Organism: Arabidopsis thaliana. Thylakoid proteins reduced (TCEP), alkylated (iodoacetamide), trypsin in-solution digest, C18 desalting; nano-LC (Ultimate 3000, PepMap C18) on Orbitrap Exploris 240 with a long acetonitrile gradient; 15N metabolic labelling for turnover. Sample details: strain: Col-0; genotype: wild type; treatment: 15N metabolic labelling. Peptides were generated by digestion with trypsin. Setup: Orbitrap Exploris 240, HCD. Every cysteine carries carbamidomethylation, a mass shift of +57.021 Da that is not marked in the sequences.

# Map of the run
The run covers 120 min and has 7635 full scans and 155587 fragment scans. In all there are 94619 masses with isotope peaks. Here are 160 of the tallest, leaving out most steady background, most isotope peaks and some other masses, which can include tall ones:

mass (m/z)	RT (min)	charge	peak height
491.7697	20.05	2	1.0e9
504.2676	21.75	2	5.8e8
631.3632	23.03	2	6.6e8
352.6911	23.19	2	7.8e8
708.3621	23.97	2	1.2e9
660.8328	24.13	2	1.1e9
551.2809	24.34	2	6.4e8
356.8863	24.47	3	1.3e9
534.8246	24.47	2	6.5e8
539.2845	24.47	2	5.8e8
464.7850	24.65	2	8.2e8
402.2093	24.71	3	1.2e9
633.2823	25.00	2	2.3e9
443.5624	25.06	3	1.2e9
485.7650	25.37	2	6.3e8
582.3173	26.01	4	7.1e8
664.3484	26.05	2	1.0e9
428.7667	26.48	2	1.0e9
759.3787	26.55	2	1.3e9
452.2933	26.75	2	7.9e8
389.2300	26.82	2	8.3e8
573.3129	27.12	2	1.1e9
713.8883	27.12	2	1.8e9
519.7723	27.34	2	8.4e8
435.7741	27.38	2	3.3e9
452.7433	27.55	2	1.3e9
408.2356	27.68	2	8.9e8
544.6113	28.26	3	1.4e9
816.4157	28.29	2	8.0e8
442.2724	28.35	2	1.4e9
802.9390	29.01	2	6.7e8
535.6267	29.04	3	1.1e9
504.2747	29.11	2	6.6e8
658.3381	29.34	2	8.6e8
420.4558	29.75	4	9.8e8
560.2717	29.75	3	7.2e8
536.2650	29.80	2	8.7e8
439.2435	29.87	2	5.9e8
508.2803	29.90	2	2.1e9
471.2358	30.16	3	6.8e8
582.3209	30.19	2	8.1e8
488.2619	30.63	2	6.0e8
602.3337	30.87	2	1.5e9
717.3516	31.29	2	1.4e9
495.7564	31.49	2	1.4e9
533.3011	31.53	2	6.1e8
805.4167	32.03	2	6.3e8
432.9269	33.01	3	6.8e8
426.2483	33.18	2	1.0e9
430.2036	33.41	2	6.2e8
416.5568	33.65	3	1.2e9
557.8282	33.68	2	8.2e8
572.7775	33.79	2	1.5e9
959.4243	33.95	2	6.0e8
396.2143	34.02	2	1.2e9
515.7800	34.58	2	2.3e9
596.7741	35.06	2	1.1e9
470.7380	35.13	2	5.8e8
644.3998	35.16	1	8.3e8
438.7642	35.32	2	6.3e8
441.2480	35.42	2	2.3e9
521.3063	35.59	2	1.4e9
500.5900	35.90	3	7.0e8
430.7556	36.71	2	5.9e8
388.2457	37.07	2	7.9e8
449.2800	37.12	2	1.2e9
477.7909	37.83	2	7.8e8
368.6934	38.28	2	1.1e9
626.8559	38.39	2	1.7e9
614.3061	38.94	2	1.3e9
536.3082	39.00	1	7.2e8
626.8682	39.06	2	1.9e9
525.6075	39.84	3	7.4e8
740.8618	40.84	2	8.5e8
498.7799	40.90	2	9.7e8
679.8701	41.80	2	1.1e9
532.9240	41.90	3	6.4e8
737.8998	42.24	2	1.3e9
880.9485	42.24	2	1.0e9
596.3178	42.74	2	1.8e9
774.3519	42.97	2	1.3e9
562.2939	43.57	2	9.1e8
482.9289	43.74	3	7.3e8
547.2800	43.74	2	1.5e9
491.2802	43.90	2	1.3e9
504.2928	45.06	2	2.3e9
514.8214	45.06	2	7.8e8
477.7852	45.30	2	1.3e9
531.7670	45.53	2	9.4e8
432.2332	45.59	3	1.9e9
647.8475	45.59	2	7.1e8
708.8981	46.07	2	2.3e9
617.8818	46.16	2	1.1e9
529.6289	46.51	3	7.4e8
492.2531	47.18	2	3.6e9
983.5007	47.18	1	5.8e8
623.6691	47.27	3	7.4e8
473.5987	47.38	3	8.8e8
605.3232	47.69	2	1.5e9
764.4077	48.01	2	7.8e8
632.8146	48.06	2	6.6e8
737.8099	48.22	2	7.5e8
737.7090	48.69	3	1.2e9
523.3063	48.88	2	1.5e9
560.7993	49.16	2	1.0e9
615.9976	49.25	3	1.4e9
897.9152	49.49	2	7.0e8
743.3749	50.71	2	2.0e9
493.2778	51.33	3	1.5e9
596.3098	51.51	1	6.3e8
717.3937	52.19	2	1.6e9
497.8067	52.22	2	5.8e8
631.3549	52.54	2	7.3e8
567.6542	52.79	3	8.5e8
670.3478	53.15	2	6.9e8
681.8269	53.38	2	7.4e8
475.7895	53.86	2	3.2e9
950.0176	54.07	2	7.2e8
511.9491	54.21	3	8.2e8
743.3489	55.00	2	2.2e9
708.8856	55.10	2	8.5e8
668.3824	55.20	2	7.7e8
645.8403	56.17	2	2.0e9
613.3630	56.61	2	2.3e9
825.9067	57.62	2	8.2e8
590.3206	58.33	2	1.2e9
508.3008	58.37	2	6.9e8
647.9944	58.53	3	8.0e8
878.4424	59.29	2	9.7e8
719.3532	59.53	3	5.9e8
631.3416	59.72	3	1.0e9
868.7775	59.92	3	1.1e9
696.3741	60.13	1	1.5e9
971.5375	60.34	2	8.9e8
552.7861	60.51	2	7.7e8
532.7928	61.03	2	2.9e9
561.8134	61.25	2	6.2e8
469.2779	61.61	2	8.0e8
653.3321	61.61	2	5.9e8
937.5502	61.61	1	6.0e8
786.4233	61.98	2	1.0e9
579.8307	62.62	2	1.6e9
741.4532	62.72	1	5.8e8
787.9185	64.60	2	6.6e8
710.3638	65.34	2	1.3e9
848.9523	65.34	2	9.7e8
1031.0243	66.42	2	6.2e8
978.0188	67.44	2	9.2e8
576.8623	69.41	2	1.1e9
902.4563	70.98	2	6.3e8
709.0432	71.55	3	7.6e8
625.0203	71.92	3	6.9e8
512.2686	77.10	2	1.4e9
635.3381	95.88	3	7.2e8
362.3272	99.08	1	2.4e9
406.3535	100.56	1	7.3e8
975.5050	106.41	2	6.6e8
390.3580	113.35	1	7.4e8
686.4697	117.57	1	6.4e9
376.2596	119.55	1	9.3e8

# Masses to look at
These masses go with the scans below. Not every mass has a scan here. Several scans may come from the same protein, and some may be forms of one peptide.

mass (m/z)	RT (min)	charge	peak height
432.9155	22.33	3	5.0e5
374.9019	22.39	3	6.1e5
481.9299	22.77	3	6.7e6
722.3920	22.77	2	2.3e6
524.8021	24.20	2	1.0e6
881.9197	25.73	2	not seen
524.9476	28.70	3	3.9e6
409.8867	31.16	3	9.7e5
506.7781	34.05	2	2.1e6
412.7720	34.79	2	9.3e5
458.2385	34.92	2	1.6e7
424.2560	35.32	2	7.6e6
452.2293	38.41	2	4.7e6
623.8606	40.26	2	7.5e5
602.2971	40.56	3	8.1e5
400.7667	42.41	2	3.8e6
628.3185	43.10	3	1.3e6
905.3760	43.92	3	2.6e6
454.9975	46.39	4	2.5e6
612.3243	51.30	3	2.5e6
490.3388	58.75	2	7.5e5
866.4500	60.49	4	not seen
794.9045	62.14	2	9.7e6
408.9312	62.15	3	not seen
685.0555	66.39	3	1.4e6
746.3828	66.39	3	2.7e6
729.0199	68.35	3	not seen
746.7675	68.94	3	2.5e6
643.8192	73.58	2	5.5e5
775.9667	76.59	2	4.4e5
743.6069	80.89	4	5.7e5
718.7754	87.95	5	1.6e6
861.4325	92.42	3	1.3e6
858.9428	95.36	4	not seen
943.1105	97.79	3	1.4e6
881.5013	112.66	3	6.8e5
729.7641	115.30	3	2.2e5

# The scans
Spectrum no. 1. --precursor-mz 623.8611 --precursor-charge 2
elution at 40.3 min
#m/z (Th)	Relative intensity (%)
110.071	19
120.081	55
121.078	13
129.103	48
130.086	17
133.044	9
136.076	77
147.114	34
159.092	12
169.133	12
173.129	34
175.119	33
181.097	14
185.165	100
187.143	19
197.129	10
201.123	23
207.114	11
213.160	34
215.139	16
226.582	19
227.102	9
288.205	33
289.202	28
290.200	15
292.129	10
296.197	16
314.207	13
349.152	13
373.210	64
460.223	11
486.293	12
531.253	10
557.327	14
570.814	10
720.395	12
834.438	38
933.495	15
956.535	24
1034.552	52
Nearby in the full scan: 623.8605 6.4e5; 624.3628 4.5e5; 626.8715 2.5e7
Likeliest peptide: VLTVNYALPEK [firm, 99%]
Source protein: hypothetical protein (At1g13690, A0A178WKP3)
Marked peaks: y1-H2O = 129.10, y1-NH3 = 130.09, imm. Y = 136.08, y1 = 147.11, internal TV-CO = 173.13, a2 = 185.17, internal LT-CO = 187.14, internal LT-H2O = 197.13, internal TV = 201.12, b2 = 213.16, internal LT = 215.14, internal PE = 227.10, b3-H2O = 296.20, b3 = 314.21, internal NYA = 349.15, y3 = 373.21, y4 = 486.29, y5 = 557.33, y6 = 720.40, y7 = 834.44, y9 = 1034.55

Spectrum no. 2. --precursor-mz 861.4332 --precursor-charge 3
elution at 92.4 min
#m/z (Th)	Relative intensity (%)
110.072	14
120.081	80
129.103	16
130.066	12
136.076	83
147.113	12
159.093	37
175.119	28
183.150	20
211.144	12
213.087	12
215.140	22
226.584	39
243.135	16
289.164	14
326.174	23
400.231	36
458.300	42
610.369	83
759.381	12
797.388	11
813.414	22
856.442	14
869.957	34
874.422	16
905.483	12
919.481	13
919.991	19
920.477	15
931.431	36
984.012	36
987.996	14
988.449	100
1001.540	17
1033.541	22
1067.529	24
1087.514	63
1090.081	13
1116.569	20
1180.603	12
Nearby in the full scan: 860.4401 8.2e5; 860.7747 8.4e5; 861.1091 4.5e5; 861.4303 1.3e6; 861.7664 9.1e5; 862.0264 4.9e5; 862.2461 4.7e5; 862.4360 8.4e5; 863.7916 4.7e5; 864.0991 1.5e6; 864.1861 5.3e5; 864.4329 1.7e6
Likeliest peptide: EITPDPLTEALESVVGGDNDQLGGR [good, 90%]
Source protein: F13K23.5 protein (F13K23.5, Q9LPW9)
Marked peaks: y1 = 175.12, a2 = 215.14, b2 = 243.14, y3 = 289.16, b3-H2O = 326.17, y7 = 759.38, y8 = 874.42, y9 = 931.43, y10 = 988.45, b10 = 1067.53, y11 = 1087.51, b11 = 1180.60
Further peaks fit a co-eluting peptide: WVDKIYELMDAVDDYIPIPQR/3 at m/z 860.44, with y3 = 400.23, y5 = 610.37, y8 = 1001.54, y9 = 1116.57

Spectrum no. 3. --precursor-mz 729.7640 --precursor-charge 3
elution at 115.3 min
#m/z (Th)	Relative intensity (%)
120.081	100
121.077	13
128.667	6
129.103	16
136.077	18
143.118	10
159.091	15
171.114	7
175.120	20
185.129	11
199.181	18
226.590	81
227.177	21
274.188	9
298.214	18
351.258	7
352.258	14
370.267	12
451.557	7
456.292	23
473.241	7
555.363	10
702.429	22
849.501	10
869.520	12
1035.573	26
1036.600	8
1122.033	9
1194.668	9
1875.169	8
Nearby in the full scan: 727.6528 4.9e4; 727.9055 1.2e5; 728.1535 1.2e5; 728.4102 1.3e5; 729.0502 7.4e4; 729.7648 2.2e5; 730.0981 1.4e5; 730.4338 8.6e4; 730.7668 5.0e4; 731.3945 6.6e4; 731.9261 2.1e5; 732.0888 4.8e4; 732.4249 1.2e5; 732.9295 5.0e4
Likeliest peptide: ILAVPDFLLAVGEFFVPALR [good, 90%]
Source protein: Calcium-dependent lipid-binding family protein (At1g48090, A0A1P8AMQ1)
Marked peaks: imm. F = 120.08, internal AV-CO = 143.12, internal AV = 171.11, y1 = 175.12, internal LA = 185.13, a2 = 199.18, b2 = 227.18, b3 = 298.21, y4 = 456.29, internal PDFL = 473.24, y5 = 555.36, y6 = 702.43, y7 = 849.50, b8 = 869.52, y9 = 1035.57

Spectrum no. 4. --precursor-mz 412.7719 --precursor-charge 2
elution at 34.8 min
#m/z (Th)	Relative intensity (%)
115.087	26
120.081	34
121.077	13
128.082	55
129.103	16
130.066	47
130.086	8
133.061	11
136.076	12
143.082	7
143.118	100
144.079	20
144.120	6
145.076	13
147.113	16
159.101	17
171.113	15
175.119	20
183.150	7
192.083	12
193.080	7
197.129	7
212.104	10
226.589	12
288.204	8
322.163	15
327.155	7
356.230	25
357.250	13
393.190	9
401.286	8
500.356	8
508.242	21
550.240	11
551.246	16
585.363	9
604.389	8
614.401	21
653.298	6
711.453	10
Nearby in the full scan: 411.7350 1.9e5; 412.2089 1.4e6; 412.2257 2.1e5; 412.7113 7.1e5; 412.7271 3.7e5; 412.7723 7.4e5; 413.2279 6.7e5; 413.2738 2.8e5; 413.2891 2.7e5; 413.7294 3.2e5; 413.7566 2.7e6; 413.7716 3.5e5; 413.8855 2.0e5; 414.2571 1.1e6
Likeliest peptide: LPNVILR [firm, 99%]
Source protein: F13K23.5 protein (F13K23.5, Q9LPW9)
Marked peaks: y1 = 175.12, a2 = 183.15, y2 = 288.20, y6^2+ = 356.23, y3 = 401.29, y4 = 500.36, y5 = 614.40, y6 = 711.45

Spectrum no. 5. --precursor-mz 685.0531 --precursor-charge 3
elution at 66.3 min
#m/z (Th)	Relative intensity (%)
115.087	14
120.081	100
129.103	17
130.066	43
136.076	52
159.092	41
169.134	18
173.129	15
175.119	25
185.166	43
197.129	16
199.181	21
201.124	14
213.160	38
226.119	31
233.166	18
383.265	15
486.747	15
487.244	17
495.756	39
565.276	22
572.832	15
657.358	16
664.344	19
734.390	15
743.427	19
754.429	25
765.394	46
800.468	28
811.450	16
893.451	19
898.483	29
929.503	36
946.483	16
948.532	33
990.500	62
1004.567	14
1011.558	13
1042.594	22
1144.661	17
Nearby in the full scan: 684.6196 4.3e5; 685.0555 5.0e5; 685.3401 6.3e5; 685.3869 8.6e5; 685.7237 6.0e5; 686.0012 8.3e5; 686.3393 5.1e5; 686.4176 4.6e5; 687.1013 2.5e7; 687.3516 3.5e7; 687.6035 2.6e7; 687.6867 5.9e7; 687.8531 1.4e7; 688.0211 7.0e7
Likeliest peptide: VLRPGGYWILSGPPINWK [good, 90%]
Source protein: Probable methyltransferase PMT2 (At1g26850, B9DFI7) (or a close relative)
Marked peaks: y1-H2O = 129.10, imm. Y = 136.08, imm. W = 159.09, a2 = 185.17, b2 = 213.16, b7 = 743.43, y6 = 754.43, y7 = 811.45, y8 = 898.48, b8 = 929.50, y9 = 1011.56, b9 = 1042.59

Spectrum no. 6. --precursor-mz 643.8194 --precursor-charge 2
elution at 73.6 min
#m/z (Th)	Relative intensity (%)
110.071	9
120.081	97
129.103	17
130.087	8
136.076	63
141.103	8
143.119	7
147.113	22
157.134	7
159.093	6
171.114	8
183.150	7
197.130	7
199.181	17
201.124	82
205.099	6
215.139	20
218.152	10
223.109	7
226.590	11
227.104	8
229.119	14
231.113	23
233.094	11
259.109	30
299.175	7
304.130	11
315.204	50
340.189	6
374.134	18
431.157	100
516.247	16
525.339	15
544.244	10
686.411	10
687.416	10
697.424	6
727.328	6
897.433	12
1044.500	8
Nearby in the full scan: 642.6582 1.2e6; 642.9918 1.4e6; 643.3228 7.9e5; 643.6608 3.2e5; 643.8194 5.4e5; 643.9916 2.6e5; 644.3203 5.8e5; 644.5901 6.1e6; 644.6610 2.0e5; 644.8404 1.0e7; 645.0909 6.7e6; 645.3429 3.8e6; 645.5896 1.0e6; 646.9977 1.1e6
Likeliest peptide: ELFGLCFSWK [good, 90%]
Source protein: At1g09850 (XBCP3, Q0WVJ5)
Marked peaks: imm. F = 120.08, y1-H2O = 129.10, y1-NH3 = 130.09, y1 = 147.11, imm. W = 159.09, a2 = 215.14, y5 = 727.33, y7 = 897.43, y8 = 1044.50

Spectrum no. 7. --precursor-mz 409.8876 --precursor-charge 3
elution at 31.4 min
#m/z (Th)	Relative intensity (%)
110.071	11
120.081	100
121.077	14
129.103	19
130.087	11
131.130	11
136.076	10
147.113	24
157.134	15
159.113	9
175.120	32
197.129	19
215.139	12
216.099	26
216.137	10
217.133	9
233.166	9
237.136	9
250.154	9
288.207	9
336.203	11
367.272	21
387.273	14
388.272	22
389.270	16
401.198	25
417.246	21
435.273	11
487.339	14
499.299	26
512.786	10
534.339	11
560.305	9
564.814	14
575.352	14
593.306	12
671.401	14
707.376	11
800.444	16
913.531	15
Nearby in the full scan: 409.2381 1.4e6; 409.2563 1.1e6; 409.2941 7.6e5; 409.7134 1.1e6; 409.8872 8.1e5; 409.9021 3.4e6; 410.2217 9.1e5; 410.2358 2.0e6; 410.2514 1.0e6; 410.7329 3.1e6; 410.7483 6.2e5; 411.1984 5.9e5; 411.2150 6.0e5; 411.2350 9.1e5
Likeliest peptide: VHQLDFALER [tentative, 55%] / something unlisted [tentative, 45%]
Source protein: F13K23.5 protein (F13K23.5, Q9LPW9), if the peptide is right
Marked peaks: imm. H = 110.07, imm. F = 120.08, y1 = 175.12, b2 = 237.14, y3 = 417.25, b5 = 593.31
Further peaks fit a co-eluting peptide: VSQLEHVFIR/3 at m/z 409.90, with y3 = 435.27, y4 = 534.34, y5 = 671.40, y6 = 800.44, y7 = 913.53

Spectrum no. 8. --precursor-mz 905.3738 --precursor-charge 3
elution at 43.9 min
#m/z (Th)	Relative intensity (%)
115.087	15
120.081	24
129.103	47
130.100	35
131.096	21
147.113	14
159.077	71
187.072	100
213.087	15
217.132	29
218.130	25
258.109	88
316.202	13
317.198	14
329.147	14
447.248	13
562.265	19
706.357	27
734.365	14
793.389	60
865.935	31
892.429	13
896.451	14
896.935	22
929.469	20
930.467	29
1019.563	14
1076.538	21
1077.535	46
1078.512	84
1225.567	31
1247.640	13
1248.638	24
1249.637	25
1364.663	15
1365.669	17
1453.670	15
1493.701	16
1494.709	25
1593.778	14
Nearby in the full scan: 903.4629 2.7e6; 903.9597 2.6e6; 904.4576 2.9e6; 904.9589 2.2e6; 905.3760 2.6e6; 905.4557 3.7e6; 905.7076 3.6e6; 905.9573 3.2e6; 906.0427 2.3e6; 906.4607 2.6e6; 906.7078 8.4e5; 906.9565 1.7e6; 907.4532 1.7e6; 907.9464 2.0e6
Likeliest peptide: DAAADEEDDDDVDLFGEETEEEKK [good, 90%]
Source protein: Elongation factor 1-delta 1 (At1g30230, P48006)
Marked peaks: imm. F = 120.08, y1-H2O = 129.10, y1 = 147.11, a2 = 159.08, b2 = 187.07, b3 = 258.11, b4 = 329.15, y7 = 892.43, y10 = 1225.57, y12 = 1453.67

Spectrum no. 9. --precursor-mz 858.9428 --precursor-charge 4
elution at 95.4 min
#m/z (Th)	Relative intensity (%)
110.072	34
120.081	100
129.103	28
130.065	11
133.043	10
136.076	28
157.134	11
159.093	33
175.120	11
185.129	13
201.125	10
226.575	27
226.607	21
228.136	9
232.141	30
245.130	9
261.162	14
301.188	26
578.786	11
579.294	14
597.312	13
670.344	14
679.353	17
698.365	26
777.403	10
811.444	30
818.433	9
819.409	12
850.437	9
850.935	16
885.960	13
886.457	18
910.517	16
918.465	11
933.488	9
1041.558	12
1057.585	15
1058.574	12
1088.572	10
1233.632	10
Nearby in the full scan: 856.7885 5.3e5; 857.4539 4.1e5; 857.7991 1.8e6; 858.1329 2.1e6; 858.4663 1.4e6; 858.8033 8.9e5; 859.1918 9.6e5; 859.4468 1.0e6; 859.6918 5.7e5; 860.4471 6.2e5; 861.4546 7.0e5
Likeliest peptide: KGEDLFVEHTLSLTEALCGFQFVLTHLDGR [good, 90%]
Source protein: Chaperone protein dnaJ 3 (ATJ3, Q94AW8)
Marked peaks: imm. H = 110.07, imm. F = 120.08, imm. C(cam) = 133.04, internal AL-CO = 157.13, y1 = 175.12, internal AL = 185.13, internal LS = 201.13, y2 = 232.14, internal LF = 261.16, b10^2+ = 578.79, y5-H2O = 579.29, y5 = 597.31, b12-NH3^2+ = 670.34, y6 = 698.37, b14-NH3^2+ = 777.40, y7 = 811.44, b15^2+ = 850.44, b15^2+ 13C = 850.94, b16^2+ = 885.96, b16^2+ 13C = 886.46, y8 = 910.52, b8 = 918.47, b17-H2O^2+ = 933.49, y9 = 1057.59

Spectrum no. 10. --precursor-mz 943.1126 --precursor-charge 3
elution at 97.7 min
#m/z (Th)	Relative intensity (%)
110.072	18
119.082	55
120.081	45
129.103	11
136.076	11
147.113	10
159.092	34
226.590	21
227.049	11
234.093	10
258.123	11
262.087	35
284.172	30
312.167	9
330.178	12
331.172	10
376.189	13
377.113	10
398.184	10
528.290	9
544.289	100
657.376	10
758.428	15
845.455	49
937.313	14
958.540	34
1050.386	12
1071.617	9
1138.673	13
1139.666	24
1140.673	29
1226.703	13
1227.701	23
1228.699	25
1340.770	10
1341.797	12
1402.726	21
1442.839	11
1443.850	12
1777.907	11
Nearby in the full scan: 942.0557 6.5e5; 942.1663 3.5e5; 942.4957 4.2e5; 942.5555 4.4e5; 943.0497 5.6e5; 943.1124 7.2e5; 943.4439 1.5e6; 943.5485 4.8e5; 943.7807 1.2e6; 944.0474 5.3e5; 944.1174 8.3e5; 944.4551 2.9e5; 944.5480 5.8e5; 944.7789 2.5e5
Likeliest peptide: TCDGMDAWIFDIDDTLLSTIPYHK [firm, 99%]
Source protein: Uncharacterized protein (AXX17_At5g42130, A0A178UIR5)
Marked peaks: imm. H = 110.07, imm. F = 120.08, y1-H2O = 129.10, imm. Y = 136.08, y1 = 147.11, imm. W = 159.09, a2 = 234.09, internal AW = 258.12, b2 = 262.09, y2 = 284.17, internal IFD = 376.19, b3 = 377.11, internal PYH = 398.18, y4 = 544.29, y5 = 657.38, y6 = 758.43, y7 = 845.46, b8 = 937.31, y8 = 958.54, y9 = 1071.62, y12 = 1402.73, y15 = 1777.91

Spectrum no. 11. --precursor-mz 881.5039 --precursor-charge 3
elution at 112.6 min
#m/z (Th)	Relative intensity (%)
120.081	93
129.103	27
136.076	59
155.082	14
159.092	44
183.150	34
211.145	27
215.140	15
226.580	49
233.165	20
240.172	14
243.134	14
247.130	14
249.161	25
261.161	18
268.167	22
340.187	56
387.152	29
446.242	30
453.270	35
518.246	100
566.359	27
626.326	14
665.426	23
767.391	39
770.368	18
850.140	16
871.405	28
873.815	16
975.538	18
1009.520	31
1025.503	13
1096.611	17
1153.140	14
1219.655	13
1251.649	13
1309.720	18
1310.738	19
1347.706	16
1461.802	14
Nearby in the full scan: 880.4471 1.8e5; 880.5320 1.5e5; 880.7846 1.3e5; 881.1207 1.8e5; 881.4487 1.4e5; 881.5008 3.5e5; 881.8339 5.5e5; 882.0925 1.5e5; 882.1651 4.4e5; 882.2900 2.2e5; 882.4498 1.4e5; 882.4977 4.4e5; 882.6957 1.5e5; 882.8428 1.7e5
Likeliest peptide: ELPEAQVLEPIAGIPLEILVPSSDI [good, 90%]
Source protein: Metallo-hydrolase/oxidoreductase superfamily protein (T3M22.5, Q9C535)
Marked peaks: a2 = 215.14, b2 = 243.13, y2 = 247.13, internal GIP = 268.17, b3 = 340.19, internal PSSD = 387.15, internal LEPI = 453.27, y5 = 518.25, internal PLEIL = 566.36, internal PLEILV = 665.43, b7 = 767.39, b9 = 1009.52, b11 = 1219.66, b13 = 1347.71

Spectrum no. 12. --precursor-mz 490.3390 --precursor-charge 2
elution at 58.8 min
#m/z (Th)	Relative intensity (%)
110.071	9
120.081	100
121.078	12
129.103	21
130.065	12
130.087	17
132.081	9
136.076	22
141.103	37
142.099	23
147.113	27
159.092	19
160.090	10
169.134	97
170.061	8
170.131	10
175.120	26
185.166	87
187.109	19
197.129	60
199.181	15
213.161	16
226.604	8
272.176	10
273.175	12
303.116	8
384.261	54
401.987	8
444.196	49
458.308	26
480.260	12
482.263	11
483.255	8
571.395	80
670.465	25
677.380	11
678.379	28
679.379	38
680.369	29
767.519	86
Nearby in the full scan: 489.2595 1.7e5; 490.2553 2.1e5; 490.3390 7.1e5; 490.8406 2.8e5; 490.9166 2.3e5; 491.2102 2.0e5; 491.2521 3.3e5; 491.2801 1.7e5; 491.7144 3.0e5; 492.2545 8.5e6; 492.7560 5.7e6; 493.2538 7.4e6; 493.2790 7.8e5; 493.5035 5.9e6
Likeliest peptide: VIPVIGILR [firm, 99%]
Source protein: Nudix hydrolase 15, mitochondrial (NUDT15, Q8GYB1)
Marked peaks: y1 = 175.12, a2 = 185.17, b2 = 213.16, y7^2+ = 384.26, y4 = 458.31, y5 = 571.40, y6 = 670.47, y7 = 767.52

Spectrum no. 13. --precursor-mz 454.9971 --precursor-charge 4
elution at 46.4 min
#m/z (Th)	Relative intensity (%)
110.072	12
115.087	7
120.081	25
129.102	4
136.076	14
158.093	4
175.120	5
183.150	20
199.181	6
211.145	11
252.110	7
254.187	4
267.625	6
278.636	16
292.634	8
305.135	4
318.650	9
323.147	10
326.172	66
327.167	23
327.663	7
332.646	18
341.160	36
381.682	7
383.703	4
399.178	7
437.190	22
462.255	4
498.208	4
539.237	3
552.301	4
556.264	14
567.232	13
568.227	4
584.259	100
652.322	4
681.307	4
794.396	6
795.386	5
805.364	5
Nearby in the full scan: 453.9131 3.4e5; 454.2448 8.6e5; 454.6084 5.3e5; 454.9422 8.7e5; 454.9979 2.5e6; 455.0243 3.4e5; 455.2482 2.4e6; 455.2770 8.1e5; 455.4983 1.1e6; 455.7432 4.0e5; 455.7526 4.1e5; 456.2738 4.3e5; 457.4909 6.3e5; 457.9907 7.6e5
Likeliest peptide: not identified

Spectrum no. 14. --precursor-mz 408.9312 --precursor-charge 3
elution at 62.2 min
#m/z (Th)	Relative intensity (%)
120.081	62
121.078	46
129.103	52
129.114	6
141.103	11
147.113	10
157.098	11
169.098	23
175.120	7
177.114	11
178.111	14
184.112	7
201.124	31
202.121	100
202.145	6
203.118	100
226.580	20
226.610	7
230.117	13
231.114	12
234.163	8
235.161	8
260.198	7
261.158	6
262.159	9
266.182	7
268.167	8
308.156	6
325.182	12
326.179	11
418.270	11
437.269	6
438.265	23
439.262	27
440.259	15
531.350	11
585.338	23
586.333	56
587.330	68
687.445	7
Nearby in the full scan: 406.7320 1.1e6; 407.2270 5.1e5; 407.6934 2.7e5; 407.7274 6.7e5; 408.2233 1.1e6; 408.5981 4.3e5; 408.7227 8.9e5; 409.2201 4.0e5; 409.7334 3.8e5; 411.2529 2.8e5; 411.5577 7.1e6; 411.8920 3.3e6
Likeliest peptide: GVPAVIGVLGTIK as its M+1 isotope [good, 85%] / something unlisted [speculative, 15%]
Source protein: Probable methyltransferase PMT2 (At1g26850, B9DFI7)
Marked peaks: a2 = 129.10, y1 = 147.11, b2 = 157.10, y4-NH3^2+ = 201.12, y2 = 260.20, y5^2+ = 266.18, y4 = 418.27, y5 = 531.35, y7 = 687.45

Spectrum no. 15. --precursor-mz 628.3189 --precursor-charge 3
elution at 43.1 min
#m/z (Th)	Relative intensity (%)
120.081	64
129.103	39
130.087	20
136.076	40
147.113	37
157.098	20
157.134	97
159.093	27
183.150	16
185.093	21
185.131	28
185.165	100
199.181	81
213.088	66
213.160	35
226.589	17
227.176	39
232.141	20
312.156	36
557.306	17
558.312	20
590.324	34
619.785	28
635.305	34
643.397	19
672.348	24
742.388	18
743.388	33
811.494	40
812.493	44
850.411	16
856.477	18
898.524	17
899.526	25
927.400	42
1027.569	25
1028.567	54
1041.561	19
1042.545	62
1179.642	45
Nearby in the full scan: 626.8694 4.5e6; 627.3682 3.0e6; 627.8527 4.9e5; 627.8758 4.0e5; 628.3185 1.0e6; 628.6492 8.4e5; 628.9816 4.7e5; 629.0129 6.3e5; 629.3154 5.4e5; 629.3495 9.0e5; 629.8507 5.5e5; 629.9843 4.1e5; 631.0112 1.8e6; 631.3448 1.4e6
Likeliest peptide: AISDEGMPIYQRPFMK [tentative, 60%] / something unlisted [tentative, 40%]
Source protein: Chaperone protein dnaJ 3 (ATJ3, Q94AW8) (or a close relative), if the peptide is right
Marked peaks: imm. F = 120.08, y1-H2O = 129.10, y1-NH3 = 130.09, imm. Y = 136.08, y1 = 147.11, a2 = 157.13, b2 = 185.13, y9^2+ = 590.32, y9 = 1179.64

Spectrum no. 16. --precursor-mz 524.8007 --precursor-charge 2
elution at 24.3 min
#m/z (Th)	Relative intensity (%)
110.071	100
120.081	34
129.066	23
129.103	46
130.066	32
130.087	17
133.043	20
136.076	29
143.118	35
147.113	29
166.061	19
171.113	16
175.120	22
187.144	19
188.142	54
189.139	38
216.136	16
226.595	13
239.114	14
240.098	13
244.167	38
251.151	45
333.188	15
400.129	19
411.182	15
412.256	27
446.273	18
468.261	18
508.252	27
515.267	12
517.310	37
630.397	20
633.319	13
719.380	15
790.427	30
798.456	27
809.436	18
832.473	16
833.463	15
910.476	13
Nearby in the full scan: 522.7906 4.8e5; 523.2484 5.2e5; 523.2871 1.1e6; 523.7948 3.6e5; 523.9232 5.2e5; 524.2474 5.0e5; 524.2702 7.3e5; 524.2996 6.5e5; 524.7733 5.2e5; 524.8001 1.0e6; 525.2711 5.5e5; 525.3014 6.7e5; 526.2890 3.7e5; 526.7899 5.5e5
Likeliest peptide: LHCLIPAPK [firm, 99%]
Source protein: Probable methyltransferase PMT2 (At1g26850, B9DFI7)
Marked peaks: imm. H = 110.07, y1-H2O = 129.10, y1-NH3 = 130.09, imm. C(cam) = 133.04, y1 = 147.11, y2 = 244.17, b2 = 251.15, b3 = 411.18, y4 = 412.26, y8^2+ = 468.26, y7 = 798.46
Further peaks fit a co-eluting peptide: EQCLALGTR/2 at m/z 524.27, with y1 = 175.12, y3 = 333.19, y4 = 446.27, y5 = 517.31, y6 = 630.40, y7 = 790.43

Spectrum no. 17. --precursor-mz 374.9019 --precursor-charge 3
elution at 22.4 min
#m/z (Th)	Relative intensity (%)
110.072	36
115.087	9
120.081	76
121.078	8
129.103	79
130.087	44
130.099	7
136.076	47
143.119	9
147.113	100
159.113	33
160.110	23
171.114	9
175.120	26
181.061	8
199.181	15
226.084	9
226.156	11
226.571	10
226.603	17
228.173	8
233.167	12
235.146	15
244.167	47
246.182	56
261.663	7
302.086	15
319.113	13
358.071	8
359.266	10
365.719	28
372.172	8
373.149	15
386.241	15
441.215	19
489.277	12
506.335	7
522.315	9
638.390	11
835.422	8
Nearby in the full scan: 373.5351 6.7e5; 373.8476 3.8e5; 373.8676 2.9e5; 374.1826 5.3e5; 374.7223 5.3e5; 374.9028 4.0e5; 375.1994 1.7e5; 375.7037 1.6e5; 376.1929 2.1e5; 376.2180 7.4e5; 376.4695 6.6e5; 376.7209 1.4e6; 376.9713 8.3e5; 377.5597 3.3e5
Likeliest peptide: KPLVEAVAAPK [firm, 99%]
Source protein: F13K23.5 protein (F13K23.5, Q9LPW9)
Marked peaks: y1-H2O = 129.10, y1-NH3 = 130.09, y1 = 147.11, b2 = 226.16, y2 = 244.17, y4 = 386.24, b6 = 638.39

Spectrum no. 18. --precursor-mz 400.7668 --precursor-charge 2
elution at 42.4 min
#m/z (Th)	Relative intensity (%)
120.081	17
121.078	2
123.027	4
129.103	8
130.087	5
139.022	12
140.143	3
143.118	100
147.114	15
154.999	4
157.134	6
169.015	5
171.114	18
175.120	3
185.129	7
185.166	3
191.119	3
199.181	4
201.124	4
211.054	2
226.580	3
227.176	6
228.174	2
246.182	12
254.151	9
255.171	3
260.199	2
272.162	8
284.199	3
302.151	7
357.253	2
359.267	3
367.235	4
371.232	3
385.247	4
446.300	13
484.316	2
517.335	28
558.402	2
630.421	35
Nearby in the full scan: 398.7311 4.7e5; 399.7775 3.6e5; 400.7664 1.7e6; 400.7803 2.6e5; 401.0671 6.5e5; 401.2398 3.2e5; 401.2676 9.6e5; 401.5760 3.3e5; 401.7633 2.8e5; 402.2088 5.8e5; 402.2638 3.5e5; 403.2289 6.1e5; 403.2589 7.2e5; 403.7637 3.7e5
Likeliest peptide: GLLASLVK [firm, 99%]
Source protein: Metallo-hydrolase/oxidoreductase superfamily protein (T3M22.5, Q9C535)
Marked peaks: y1-H2O = 129.10, y1-NH3 = 130.09, a2 = 143.12, y1 = 147.11, internal LA-CO = 157.13, b2 = 171.11, internal LA = 185.13, internal LL-CO = 199.18, internal SL = 201.12, internal LL = 227.18, y2-H2O = 228.17, y2 = 246.18, internal LAS-H2O = 254.15, internal LAS = 272.16, b3 = 284.20, y3 = 359.27, internal ASLV = 371.23, internal LLAS = 385.25, y4 = 446.30, y5 = 517.34, y6 = 630.42

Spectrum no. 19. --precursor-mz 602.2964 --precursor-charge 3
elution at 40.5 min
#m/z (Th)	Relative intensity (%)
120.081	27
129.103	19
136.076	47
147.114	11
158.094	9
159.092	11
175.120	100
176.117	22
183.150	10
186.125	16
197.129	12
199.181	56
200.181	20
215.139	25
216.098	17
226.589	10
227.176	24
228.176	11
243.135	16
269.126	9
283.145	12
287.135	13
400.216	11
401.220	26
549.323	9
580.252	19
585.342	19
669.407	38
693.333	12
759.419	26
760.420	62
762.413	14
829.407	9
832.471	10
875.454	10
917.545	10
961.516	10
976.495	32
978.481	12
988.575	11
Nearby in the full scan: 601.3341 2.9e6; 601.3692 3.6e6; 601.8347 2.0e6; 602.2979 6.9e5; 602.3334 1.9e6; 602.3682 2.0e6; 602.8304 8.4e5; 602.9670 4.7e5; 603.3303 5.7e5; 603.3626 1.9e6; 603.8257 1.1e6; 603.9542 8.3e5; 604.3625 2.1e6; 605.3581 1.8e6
Likeliest peptide: DHAQQIVNATTNFMSK [tentative, 60%] / something unlisted [tentative, 40%]
Source protein: Enhancer of mRNA-decapping protein 4 (VCS, Q9LTT8), if the peptide is right
Marked peaks: imm. F = 120.08, y1-H2O = 129.10, y1 = 147.11, b5 = 580.25, b6 = 693.33

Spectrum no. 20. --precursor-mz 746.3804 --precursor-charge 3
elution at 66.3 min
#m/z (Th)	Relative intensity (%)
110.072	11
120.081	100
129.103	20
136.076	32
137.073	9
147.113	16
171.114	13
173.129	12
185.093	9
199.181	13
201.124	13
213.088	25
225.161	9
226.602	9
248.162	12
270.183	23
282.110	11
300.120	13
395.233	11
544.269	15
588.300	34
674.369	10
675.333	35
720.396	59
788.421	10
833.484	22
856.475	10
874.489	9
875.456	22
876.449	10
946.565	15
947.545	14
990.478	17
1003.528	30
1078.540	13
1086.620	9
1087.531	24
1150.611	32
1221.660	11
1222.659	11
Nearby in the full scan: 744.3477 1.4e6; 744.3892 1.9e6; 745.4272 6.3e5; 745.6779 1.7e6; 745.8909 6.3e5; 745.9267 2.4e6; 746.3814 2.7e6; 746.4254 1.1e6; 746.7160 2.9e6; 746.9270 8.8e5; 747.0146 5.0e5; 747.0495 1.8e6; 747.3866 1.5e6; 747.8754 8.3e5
Likeliest peptide: LYIHFTVEFPDSLSPDQTK [firm, 99%]
Source protein: Chaperone protein dnaJ 3 (ATJ3, Q94AW8)
Marked peaks: imm. H = 110.07, imm. F = 120.08, y1-H2O = 129.10, imm. Y = 136.08, y1 = 147.11, internal TV-CO = 173.13, internal SP = 185.09, internal TV = 201.12, internal PD = 213.09, y2 = 248.16, internal PDS-H2O = 282.11, internal PDS = 300.12, y10^2+ = 544.27, y5 = 588.30, b5 = 674.37, y6 = 675.33, y7 = 788.42, b7-H2O = 856.48, b7 = 874.49, y8 = 875.46, y9 = 990.48, b8 = 1003.53, y10 = 1087.53
Further peaks fit a co-eluting peptide: LGVAGM[Oxidation]LLPEVFTK/2 at m/z 745.92, with b2 = 171.11, b3 = 270.18, y3 = 395.23, y6 = 720.40, y7 = 833.48, y8 = 946.57, y11 = 1221.66

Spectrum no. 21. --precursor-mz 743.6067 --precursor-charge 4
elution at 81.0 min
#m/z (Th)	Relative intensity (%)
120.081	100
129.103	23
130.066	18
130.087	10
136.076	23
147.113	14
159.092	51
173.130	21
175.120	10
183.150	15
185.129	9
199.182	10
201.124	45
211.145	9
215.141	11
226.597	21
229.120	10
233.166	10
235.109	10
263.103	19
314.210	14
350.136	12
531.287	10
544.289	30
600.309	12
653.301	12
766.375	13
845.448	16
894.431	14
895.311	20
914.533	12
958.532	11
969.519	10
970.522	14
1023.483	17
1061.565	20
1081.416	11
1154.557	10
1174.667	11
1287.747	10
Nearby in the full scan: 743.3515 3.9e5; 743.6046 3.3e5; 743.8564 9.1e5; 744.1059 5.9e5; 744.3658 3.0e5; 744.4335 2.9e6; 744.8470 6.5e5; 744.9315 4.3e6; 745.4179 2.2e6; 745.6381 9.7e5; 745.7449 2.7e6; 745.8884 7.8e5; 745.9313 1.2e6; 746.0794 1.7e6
Against scan 10, this peptide measures about 144.08 Da heavier. Recurring here: that scan's y1, y4, y7 and y8. Moved by the same mass: that scan's b8 to 1081.42 (b9 here).
Likeliest peptide: KTCDGM[Oxidation]DAWIFDIDDTLLSTIPYHK [good, 90%]
Source protein: Uncharacterized protein (AXX17_At5g42130, A0A178UIR5)
Marked peaks: imm. F = 120.08, y1-H2O = 129.10, y1-NH3 = 130.09, imm. Y = 136.08, y1 = 147.11, imm. W = 159.09, internal LLS = 314.21, y4 = 544.29, y7 = 845.45, b8 = 895.31, y8 = 958.53, b9 = 1081.42

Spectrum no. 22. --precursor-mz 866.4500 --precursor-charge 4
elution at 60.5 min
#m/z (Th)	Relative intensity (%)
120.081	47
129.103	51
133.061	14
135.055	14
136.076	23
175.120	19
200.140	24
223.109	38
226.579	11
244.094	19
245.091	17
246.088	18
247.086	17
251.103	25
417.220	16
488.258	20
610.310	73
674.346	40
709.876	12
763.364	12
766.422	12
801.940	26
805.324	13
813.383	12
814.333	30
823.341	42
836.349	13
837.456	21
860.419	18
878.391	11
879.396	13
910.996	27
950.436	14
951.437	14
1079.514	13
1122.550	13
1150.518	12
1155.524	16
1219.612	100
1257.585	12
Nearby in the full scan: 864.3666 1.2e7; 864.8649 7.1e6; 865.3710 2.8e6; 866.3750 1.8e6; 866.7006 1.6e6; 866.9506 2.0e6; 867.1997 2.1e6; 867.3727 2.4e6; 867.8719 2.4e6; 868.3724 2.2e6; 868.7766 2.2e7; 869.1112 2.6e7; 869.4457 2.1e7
Likeliest peptide: SYITGYQASKDDITVFAALAKPPTSQYVNASR [good, 90%]
Source protein: Elongation factor 1-delta 1 (At1g30230, P48006)
Marked peaks: imm. F = 120.08, imm. Y = 136.08, y1 = 175.12, internal AK = 200.14, a2 = 223.11, b2 = 251.10, y11^2+ = 610.31, y13^2+ = 709.88, b14-H2O^2+ = 763.36, y14^2+ = 766.42, y15^2+ = 801.94, b7 = 813.38, y16^2+ = 837.46, y17^2+ = 911.00, y10 = 1122.55, y11 = 1219.61

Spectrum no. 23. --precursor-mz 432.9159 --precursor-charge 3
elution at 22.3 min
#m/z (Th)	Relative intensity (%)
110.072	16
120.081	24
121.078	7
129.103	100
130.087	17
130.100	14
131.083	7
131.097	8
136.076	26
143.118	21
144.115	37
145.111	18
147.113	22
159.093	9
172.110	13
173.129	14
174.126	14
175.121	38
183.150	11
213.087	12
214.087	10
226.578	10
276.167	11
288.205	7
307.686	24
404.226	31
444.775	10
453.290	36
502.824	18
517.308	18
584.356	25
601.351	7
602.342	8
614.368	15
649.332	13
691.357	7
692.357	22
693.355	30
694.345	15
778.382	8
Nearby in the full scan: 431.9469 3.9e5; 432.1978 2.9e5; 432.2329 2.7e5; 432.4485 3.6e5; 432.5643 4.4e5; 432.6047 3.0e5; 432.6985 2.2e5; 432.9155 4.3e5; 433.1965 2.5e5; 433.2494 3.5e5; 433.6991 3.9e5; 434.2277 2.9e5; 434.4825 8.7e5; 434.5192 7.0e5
Likeliest peptide: LKAPADSPLQTR [good, 90%]
Source protein: Lon N-terminal domain-containing protein (At1g35340, A0A654EGZ9)
Marked peaks: y1 = 175.12, y2 = 276.17, y5^2+ = 307.69, y3 = 404.23, y4 = 517.31, y5 = 614.37

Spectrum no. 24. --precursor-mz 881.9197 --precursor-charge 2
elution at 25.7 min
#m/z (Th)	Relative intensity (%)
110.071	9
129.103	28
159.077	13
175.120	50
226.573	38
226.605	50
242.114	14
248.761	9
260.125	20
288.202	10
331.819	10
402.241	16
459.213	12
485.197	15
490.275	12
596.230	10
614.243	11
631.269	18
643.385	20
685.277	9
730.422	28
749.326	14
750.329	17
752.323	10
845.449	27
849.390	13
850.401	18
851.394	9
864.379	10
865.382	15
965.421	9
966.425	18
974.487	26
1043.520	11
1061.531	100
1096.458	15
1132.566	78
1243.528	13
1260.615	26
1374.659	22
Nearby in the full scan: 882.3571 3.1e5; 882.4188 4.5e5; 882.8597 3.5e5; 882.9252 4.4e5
Likeliest peptide: SATENQASEDSGAINLR [firm, 99%]
Source protein: hypothetical protein (AT9943_LOCUS13300, A0A7G2ESW9)
Marked peaks: b2 = 159.08, y1 = 175.12, b3-H2O = 242.11, b3 = 260.13, y2 = 288.20, y3 = 402.24, b5-H2O = 485.20, b6-NH3 = 614.24, b6 = 631.27, y6 = 643.39, b7-NH3 = 685.28, y7 = 730.42, y8 = 845.45, y9 = 974.49, y10-H2O = 1043.52, y10 = 1061.53, y11 = 1132.57, y12 = 1260.62, y13 = 1374.66

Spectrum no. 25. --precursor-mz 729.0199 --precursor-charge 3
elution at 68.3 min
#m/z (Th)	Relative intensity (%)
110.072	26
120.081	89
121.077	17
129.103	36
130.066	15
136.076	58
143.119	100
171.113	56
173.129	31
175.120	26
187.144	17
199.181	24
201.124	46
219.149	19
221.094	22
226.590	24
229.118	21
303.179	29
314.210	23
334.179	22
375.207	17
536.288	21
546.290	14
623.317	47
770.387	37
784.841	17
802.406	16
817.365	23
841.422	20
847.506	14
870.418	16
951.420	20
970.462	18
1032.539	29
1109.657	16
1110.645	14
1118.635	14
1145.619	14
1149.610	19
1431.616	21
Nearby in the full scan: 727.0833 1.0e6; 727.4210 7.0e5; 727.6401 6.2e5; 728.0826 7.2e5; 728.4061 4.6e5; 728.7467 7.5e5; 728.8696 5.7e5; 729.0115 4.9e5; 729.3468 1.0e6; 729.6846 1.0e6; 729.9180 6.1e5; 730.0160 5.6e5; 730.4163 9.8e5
Likeliest peptide: GLIGIYHDWCEAFSTYPR [firm, 99%]
Source protein: Probable methyltransferase PMT2 (At1g26850, B9DFI7)
Marked peaks: imm. H = 110.07, imm. F = 120.08, imm. Y = 136.08, a2 = 143.12, b2 = 171.11, y1 = 175.12, internal GIY = 334.18, y4 = 536.29, y5 = 623.32, y6 = 770.39, y12^2+ = 784.84, y7 = 841.42, y15^2+ = 951.42, y8 = 970.46, y11 = 1431.62

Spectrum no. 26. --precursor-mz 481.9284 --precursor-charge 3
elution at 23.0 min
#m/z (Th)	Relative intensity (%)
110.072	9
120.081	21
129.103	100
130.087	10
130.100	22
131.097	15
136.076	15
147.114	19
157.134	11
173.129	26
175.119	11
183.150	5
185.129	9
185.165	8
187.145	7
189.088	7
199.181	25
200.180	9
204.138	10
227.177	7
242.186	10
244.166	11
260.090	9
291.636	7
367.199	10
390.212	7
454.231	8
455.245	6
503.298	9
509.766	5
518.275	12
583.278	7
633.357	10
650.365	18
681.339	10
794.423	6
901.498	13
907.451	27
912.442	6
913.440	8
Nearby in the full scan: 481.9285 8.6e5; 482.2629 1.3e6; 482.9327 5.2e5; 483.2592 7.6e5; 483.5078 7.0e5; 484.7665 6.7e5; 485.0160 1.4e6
Likeliest peptide: KGSHGDVIFLTNR [firm, 99%]
Source protein: hypothetical protein (AT9943_LOCUS13300, A0A7G2ESW9)
Marked peaks: imm. H = 110.07, imm. F = 120.08, y1 = 175.12, b6^2+ = 291.64, y3 = 390.21, y4 = 503.30, y5 = 650.37, b7 = 681.34, b8 = 794.42

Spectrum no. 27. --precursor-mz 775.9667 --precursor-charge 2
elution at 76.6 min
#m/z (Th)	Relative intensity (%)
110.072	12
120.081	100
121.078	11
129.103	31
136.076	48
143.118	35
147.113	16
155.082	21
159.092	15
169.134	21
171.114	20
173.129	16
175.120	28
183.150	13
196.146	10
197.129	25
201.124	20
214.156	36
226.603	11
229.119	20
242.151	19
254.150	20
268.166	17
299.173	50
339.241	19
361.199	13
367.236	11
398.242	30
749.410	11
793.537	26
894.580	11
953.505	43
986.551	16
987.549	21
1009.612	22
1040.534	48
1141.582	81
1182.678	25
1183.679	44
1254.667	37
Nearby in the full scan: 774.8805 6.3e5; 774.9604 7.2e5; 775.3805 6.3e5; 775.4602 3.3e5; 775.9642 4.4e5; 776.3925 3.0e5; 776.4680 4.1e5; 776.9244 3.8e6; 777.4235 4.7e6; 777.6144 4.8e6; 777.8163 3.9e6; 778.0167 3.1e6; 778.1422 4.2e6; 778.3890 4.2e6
Likeliest peptide: LDLSLDTPIIVVPR [good, 90%]
Source protein: Calcium-dependent lipid-binding family protein (At1g48090, A0A1P8AMQ1)
Marked peaks: y1 = 175.12, a2 = 201.12, b2 = 229.12, y7 = 793.54, y8 = 894.58, y9 = 1009.61
Further peaks fit a co-eluting peptide: GIQITSGFFQIWR/2 at m/z 776.92, with b2 = 171.11, b3 = 299.17, y2 = 361.20, y5 = 749.41, y7 = 953.51, y8 = 1040.53, y9 = 1141.58, y10 = 1254.67

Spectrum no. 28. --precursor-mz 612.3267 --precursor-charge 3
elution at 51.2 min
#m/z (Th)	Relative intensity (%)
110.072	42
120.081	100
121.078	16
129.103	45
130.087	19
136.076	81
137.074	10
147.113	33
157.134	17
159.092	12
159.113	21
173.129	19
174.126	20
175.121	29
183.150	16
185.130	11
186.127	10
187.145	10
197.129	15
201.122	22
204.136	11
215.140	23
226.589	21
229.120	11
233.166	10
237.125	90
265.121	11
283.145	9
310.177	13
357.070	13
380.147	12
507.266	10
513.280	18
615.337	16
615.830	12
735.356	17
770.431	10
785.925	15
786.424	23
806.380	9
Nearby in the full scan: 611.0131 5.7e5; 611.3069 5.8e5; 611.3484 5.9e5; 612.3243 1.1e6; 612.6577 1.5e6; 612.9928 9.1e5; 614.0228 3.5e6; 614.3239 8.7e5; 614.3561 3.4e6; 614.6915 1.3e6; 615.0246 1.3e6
Likeliest peptide: TYDLIHANHLFSLYK [good, 90%]
Source protein: Probable methyltransferase PMT2 (At1g26850, B9DFI7)
Marked peaks: imm. H = 110.07, imm. F = 120.08, y1-H2O = 129.10, y1-NH3 = 130.09, imm. Y = 136.08, y1 = 147.11, internal DL = 229.12, a2 = 237.13, b2 = 265.12, y2 = 310.18, b3 = 380.15, y13^2+ = 785.93, y13^2+ 13C = 786.42

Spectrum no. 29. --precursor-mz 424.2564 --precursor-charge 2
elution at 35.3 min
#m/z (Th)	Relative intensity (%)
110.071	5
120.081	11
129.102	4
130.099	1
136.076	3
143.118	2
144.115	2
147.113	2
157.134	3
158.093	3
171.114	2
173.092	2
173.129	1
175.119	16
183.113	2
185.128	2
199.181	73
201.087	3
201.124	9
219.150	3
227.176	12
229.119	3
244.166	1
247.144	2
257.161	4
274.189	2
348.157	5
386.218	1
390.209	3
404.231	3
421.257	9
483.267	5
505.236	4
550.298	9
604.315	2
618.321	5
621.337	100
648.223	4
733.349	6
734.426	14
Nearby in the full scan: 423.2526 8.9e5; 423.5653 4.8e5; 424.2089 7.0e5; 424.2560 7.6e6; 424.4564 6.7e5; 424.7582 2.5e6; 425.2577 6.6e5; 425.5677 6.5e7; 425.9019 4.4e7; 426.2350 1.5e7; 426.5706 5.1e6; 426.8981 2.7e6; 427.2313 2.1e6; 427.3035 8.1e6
Likeliest peptide: LIAEFVR [firm, 99%]
Source protein: SAP domain-containing protein (AXX17_At4g45060, A0A178V0X9)
Marked peaks: imm. F = 120.08, internal IA-CO = 157.13, y1-NH3 = 158.09, internal AE-CO = 173.09, y1 = 175.12, internal IA = 185.13, a2 = 199.18, internal AE = 201.09, internal FV-CO = 219.15, b2 = 227.18, internal FV = 247.14, y2-NH3 = 257.16, y2 = 274.19, internal AEF = 348.16, y3-NH3 = 404.23, y3 = 421.26, y4 = 550.30, y5-NH3 = 604.32, y5 = 621.34, y6 = 734.43

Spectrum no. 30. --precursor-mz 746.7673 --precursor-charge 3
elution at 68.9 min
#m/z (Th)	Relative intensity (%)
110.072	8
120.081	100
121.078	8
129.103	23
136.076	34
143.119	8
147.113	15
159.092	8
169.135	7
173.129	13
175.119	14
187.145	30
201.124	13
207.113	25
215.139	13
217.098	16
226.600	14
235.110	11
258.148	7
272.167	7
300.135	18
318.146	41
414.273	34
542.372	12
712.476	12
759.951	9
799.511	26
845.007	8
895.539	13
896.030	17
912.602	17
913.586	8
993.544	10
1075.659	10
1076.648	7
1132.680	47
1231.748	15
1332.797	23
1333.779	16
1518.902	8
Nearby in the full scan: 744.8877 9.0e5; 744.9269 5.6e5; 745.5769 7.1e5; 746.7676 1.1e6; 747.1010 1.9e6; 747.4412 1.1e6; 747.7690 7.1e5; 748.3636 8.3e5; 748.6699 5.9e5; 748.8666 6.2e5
Likeliest peptide: FSTITGISVTVGYLSGIKPGIK [firm, 99%]
Source protein: At4g16450 (DL4250W, Q84W12)
Marked peaks: imm. F = 120.08, y1-H2O = 129.10, imm. Y = 136.08, y1 = 147.11, internal IS-CO = 173.13, internal TI-CO = 187.15, internal IS = 201.12, a2 = 207.11, internal TI = 215.14, b2-H2O = 217.10, b2 = 235.11, internal GIS = 258.15, b3-H2O = 318.15, y4 = 414.27, y5 = 542.37, y7 = 712.48, y15^2+ = 759.95, y8 = 799.51, y17^2+ = 845.01, y18^2+ = 895.54, y9 = 912.60, y10 = 1075.66, y11 = 1132.68, y12 = 1231.75, y13 = 1332.80, y15 = 1518.90

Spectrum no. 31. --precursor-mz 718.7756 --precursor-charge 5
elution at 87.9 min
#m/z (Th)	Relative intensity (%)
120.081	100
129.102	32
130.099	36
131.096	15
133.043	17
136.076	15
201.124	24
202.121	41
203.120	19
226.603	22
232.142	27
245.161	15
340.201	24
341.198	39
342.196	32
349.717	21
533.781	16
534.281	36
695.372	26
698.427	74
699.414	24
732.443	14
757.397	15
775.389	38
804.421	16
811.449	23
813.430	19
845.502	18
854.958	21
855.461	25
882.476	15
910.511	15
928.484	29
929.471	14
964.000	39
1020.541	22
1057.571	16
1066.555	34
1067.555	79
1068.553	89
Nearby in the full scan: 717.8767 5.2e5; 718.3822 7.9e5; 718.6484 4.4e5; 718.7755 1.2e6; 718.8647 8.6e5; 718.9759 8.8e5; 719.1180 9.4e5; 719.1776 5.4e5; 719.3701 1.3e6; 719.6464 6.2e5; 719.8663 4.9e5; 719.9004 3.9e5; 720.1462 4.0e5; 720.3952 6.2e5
Likeliest peptide: RKGEDLFVEHTLSLTEALCGFQFVLTHLDGR as its M+1 isotope [good, 90%]
Source protein: Chaperone protein dnaJ 3 (ATJ3, Q94AW8)
Marked peaks: imm. F = 120.08, imm. C(cam) = 133.04, y2 = 232.14, y12^2+ = 695.37, y13^2+ = 775.39, b14-H2O^2+ = 804.42, y7 = 811.45, b14^2+ = 813.43, b15-H2O^2+ = 854.96, b15-NH3^2+ = 855.46, y8 = 910.51, b16^2+ = 928.48, b17^2+ = 964.00, b18^2+ = 1020.54, y9 = 1057.57

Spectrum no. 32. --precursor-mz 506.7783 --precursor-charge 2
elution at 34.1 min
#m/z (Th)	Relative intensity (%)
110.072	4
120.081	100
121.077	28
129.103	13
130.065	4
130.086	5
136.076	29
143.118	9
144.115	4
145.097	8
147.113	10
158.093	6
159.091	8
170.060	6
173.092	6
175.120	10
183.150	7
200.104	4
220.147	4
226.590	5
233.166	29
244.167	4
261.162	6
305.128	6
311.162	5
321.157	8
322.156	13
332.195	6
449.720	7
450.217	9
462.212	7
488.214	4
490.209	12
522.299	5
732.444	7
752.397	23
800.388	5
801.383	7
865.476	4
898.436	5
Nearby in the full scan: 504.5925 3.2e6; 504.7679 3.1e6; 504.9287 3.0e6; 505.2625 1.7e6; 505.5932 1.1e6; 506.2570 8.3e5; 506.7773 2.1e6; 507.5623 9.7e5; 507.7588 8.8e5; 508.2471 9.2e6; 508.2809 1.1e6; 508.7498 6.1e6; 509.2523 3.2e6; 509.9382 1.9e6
Likeliest peptide: FLSSFVGQK [firm, 99%]
Source protein: F13K23.5 protein (F13K23.5, Q9LPW9)
Marked peaks: imm. F = 120.08, y1-H2O = 129.10, y1-NH3 = 130.09, y1 = 147.11, a2 = 233.17, b2 = 261.16, y3 = 332.20, y7 = 752.40, y8 = 865.48

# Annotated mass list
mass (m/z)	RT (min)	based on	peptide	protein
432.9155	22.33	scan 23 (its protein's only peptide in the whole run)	LKAPADSPLQTR	Lon N-terminal domain-containing protein (A0A654EGZ9) (rests on one peptide)
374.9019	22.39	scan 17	KPLVEAVAAPK	F13K23.5
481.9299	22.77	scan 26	KGSHGDVIFLTNR	hypothetical protein (A0A7G2ESW9)
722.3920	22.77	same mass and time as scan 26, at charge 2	KGSHGDVIFLTNR	hypothetical protein (A0A7G2ESW9)
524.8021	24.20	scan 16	LHCLIPAPK	At1g26850
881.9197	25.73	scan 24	SATENQASEDSGAINLR	hypothetical protein (A0A7G2ESW9)
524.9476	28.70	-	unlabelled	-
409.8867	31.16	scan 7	VHQLDFALER (uncertain)	F13K23.5, if the peptide is right
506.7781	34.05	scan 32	FLSSFVGQK	F13K23.5
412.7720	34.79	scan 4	LPNVILR	F13K23.5
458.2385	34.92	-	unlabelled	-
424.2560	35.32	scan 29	LIAEFVR	SAP domain-containing protein (A0A178V0X9)
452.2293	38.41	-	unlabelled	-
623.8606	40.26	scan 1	VLTVNYALPEK	hypothetical protein (A0A178WKP3)
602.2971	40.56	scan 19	DHAQQIVNATTNFMSK (uncertain)	VCS, if the peptide is right
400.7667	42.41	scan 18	GLLASLVK	T3M22.5
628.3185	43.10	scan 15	AISDEGMPIYQRPFMK (uncertain)	ATJ3 (or a close relative), if the peptide is right
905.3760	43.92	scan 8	DAAADEEDDDDVDLFGEETEEEKK	At1g30230
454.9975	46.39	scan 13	unlabelled	-
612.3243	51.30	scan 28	TYDLIHANHLFSLYK	At1g26850
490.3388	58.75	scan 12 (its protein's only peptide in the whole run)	VIPVIGILR	NUDT15 (rests on one peptide)
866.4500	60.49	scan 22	SYITGYQASKDDITVFAALAKPPTSQYVNASR	At1g30230
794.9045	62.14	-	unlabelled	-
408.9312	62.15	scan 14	GVPAVIGVLGTIK as its M+1 isotope	At1g26850
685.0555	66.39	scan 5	VLRPGGYWILSGPPINWK	At1g26850 (or a close relative)
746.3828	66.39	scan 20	LYIHFTVEFPDSLSPDQTK	ATJ3
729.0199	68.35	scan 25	GLIGIYHDWCEAFSTYPR	At1g26850
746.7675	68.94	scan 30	FSTITGISVTVGYLSGIKPGIK	At4g16450 (Q84W12)
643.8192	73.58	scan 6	ELFGLCFSWK	XBCP3
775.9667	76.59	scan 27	LDLSLDTPIIVVPR	Calcium-dependent lipid-binding family protein (A0A1P8AMQ1)
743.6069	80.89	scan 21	KTCDGM[Oxidation]DAWIFDIDDTLLSTIPYHK	Uncharacterized protein (A0A178UIR5)
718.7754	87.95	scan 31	RKGEDLFVEHTLSLTEALCGFQFVLTHLDGR as its M+1 isotope	ATJ3
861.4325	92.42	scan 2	EITPDPLTEALESVVGGDNDQLGGR	F13K23.5
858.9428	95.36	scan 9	KGEDLFVEHTLSLTEALCGFQFVLTHLDGR	ATJ3
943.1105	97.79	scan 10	TCDGMDAWIFDIDDTLLSTIPYHK	Uncharacterized protein (A0A178UIR5)
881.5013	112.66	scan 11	ELPEAQVLEPIAGIPLEILVPSSDI	T3M22.5
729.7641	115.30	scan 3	ILAVPDFLLAVGEFFVPALR	Calcium-dependent lipid-binding family protein (A0A1P8AMQ1)

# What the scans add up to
- Scans 2, 4, 17 and 32: 4 peptides of F13K23.5 protein (F13K23.5, Q9LPW9). These scans cover residues 160-170, 174-180, 533-541 and 651-675 of its 775 residues. Scan 7 may belong here too.
- Scans 3 and 27: 2 peptides of Calcium-dependent lipid-binding family protein (At1g48090, A0A1P8AMQ1). These scans cover residues 1449-1462 and 1751-1770 of its 4173 residues.
- Scans 5, 14, 16, 25 and 28: 5 peptides of Probable methyltransferase PMT2 (At1g26850, B9DFI7). These scans cover residues 127-135, 252-264, 298-315 and 508-540 of its 616 residues. 1 of the peptides could also come from a close relative.
- Scans 8 and 22: 2 peptides of Elongation factor 1-delta 1 (At1g30230, P48006). These scans cover residues 24-55 and 99-122 of its 231 residues.
- Scans 9, 20 and 31: 3 peptides of Chaperone protein dnaJ 3 (ATJ3, Q94AW8). These scans cover residues 267-297 and 334-352 of its 420 residues. Scan 15 may belong here too.
- Scans 10 and 21: 2 peptides of Uncharacterized protein (AXX17_At5g42130, A0A178UIR5). These scans cover residues 114-138 of its 272 residues.
- Scans 11 and 18: 2 peptides of Metallo-hydrolase/oxidoreductase superfamily protein (T3M22.5, Q9C535). These scans cover residues 304-311 and 326-350 of its 350 residues.
- Scans 24 and 26: 2 peptides of hypothetical protein (AT9943_LOCUS13300, A0A7G2ESW9). These scans cover residues 221-237 and 528-540 of its 699 residues.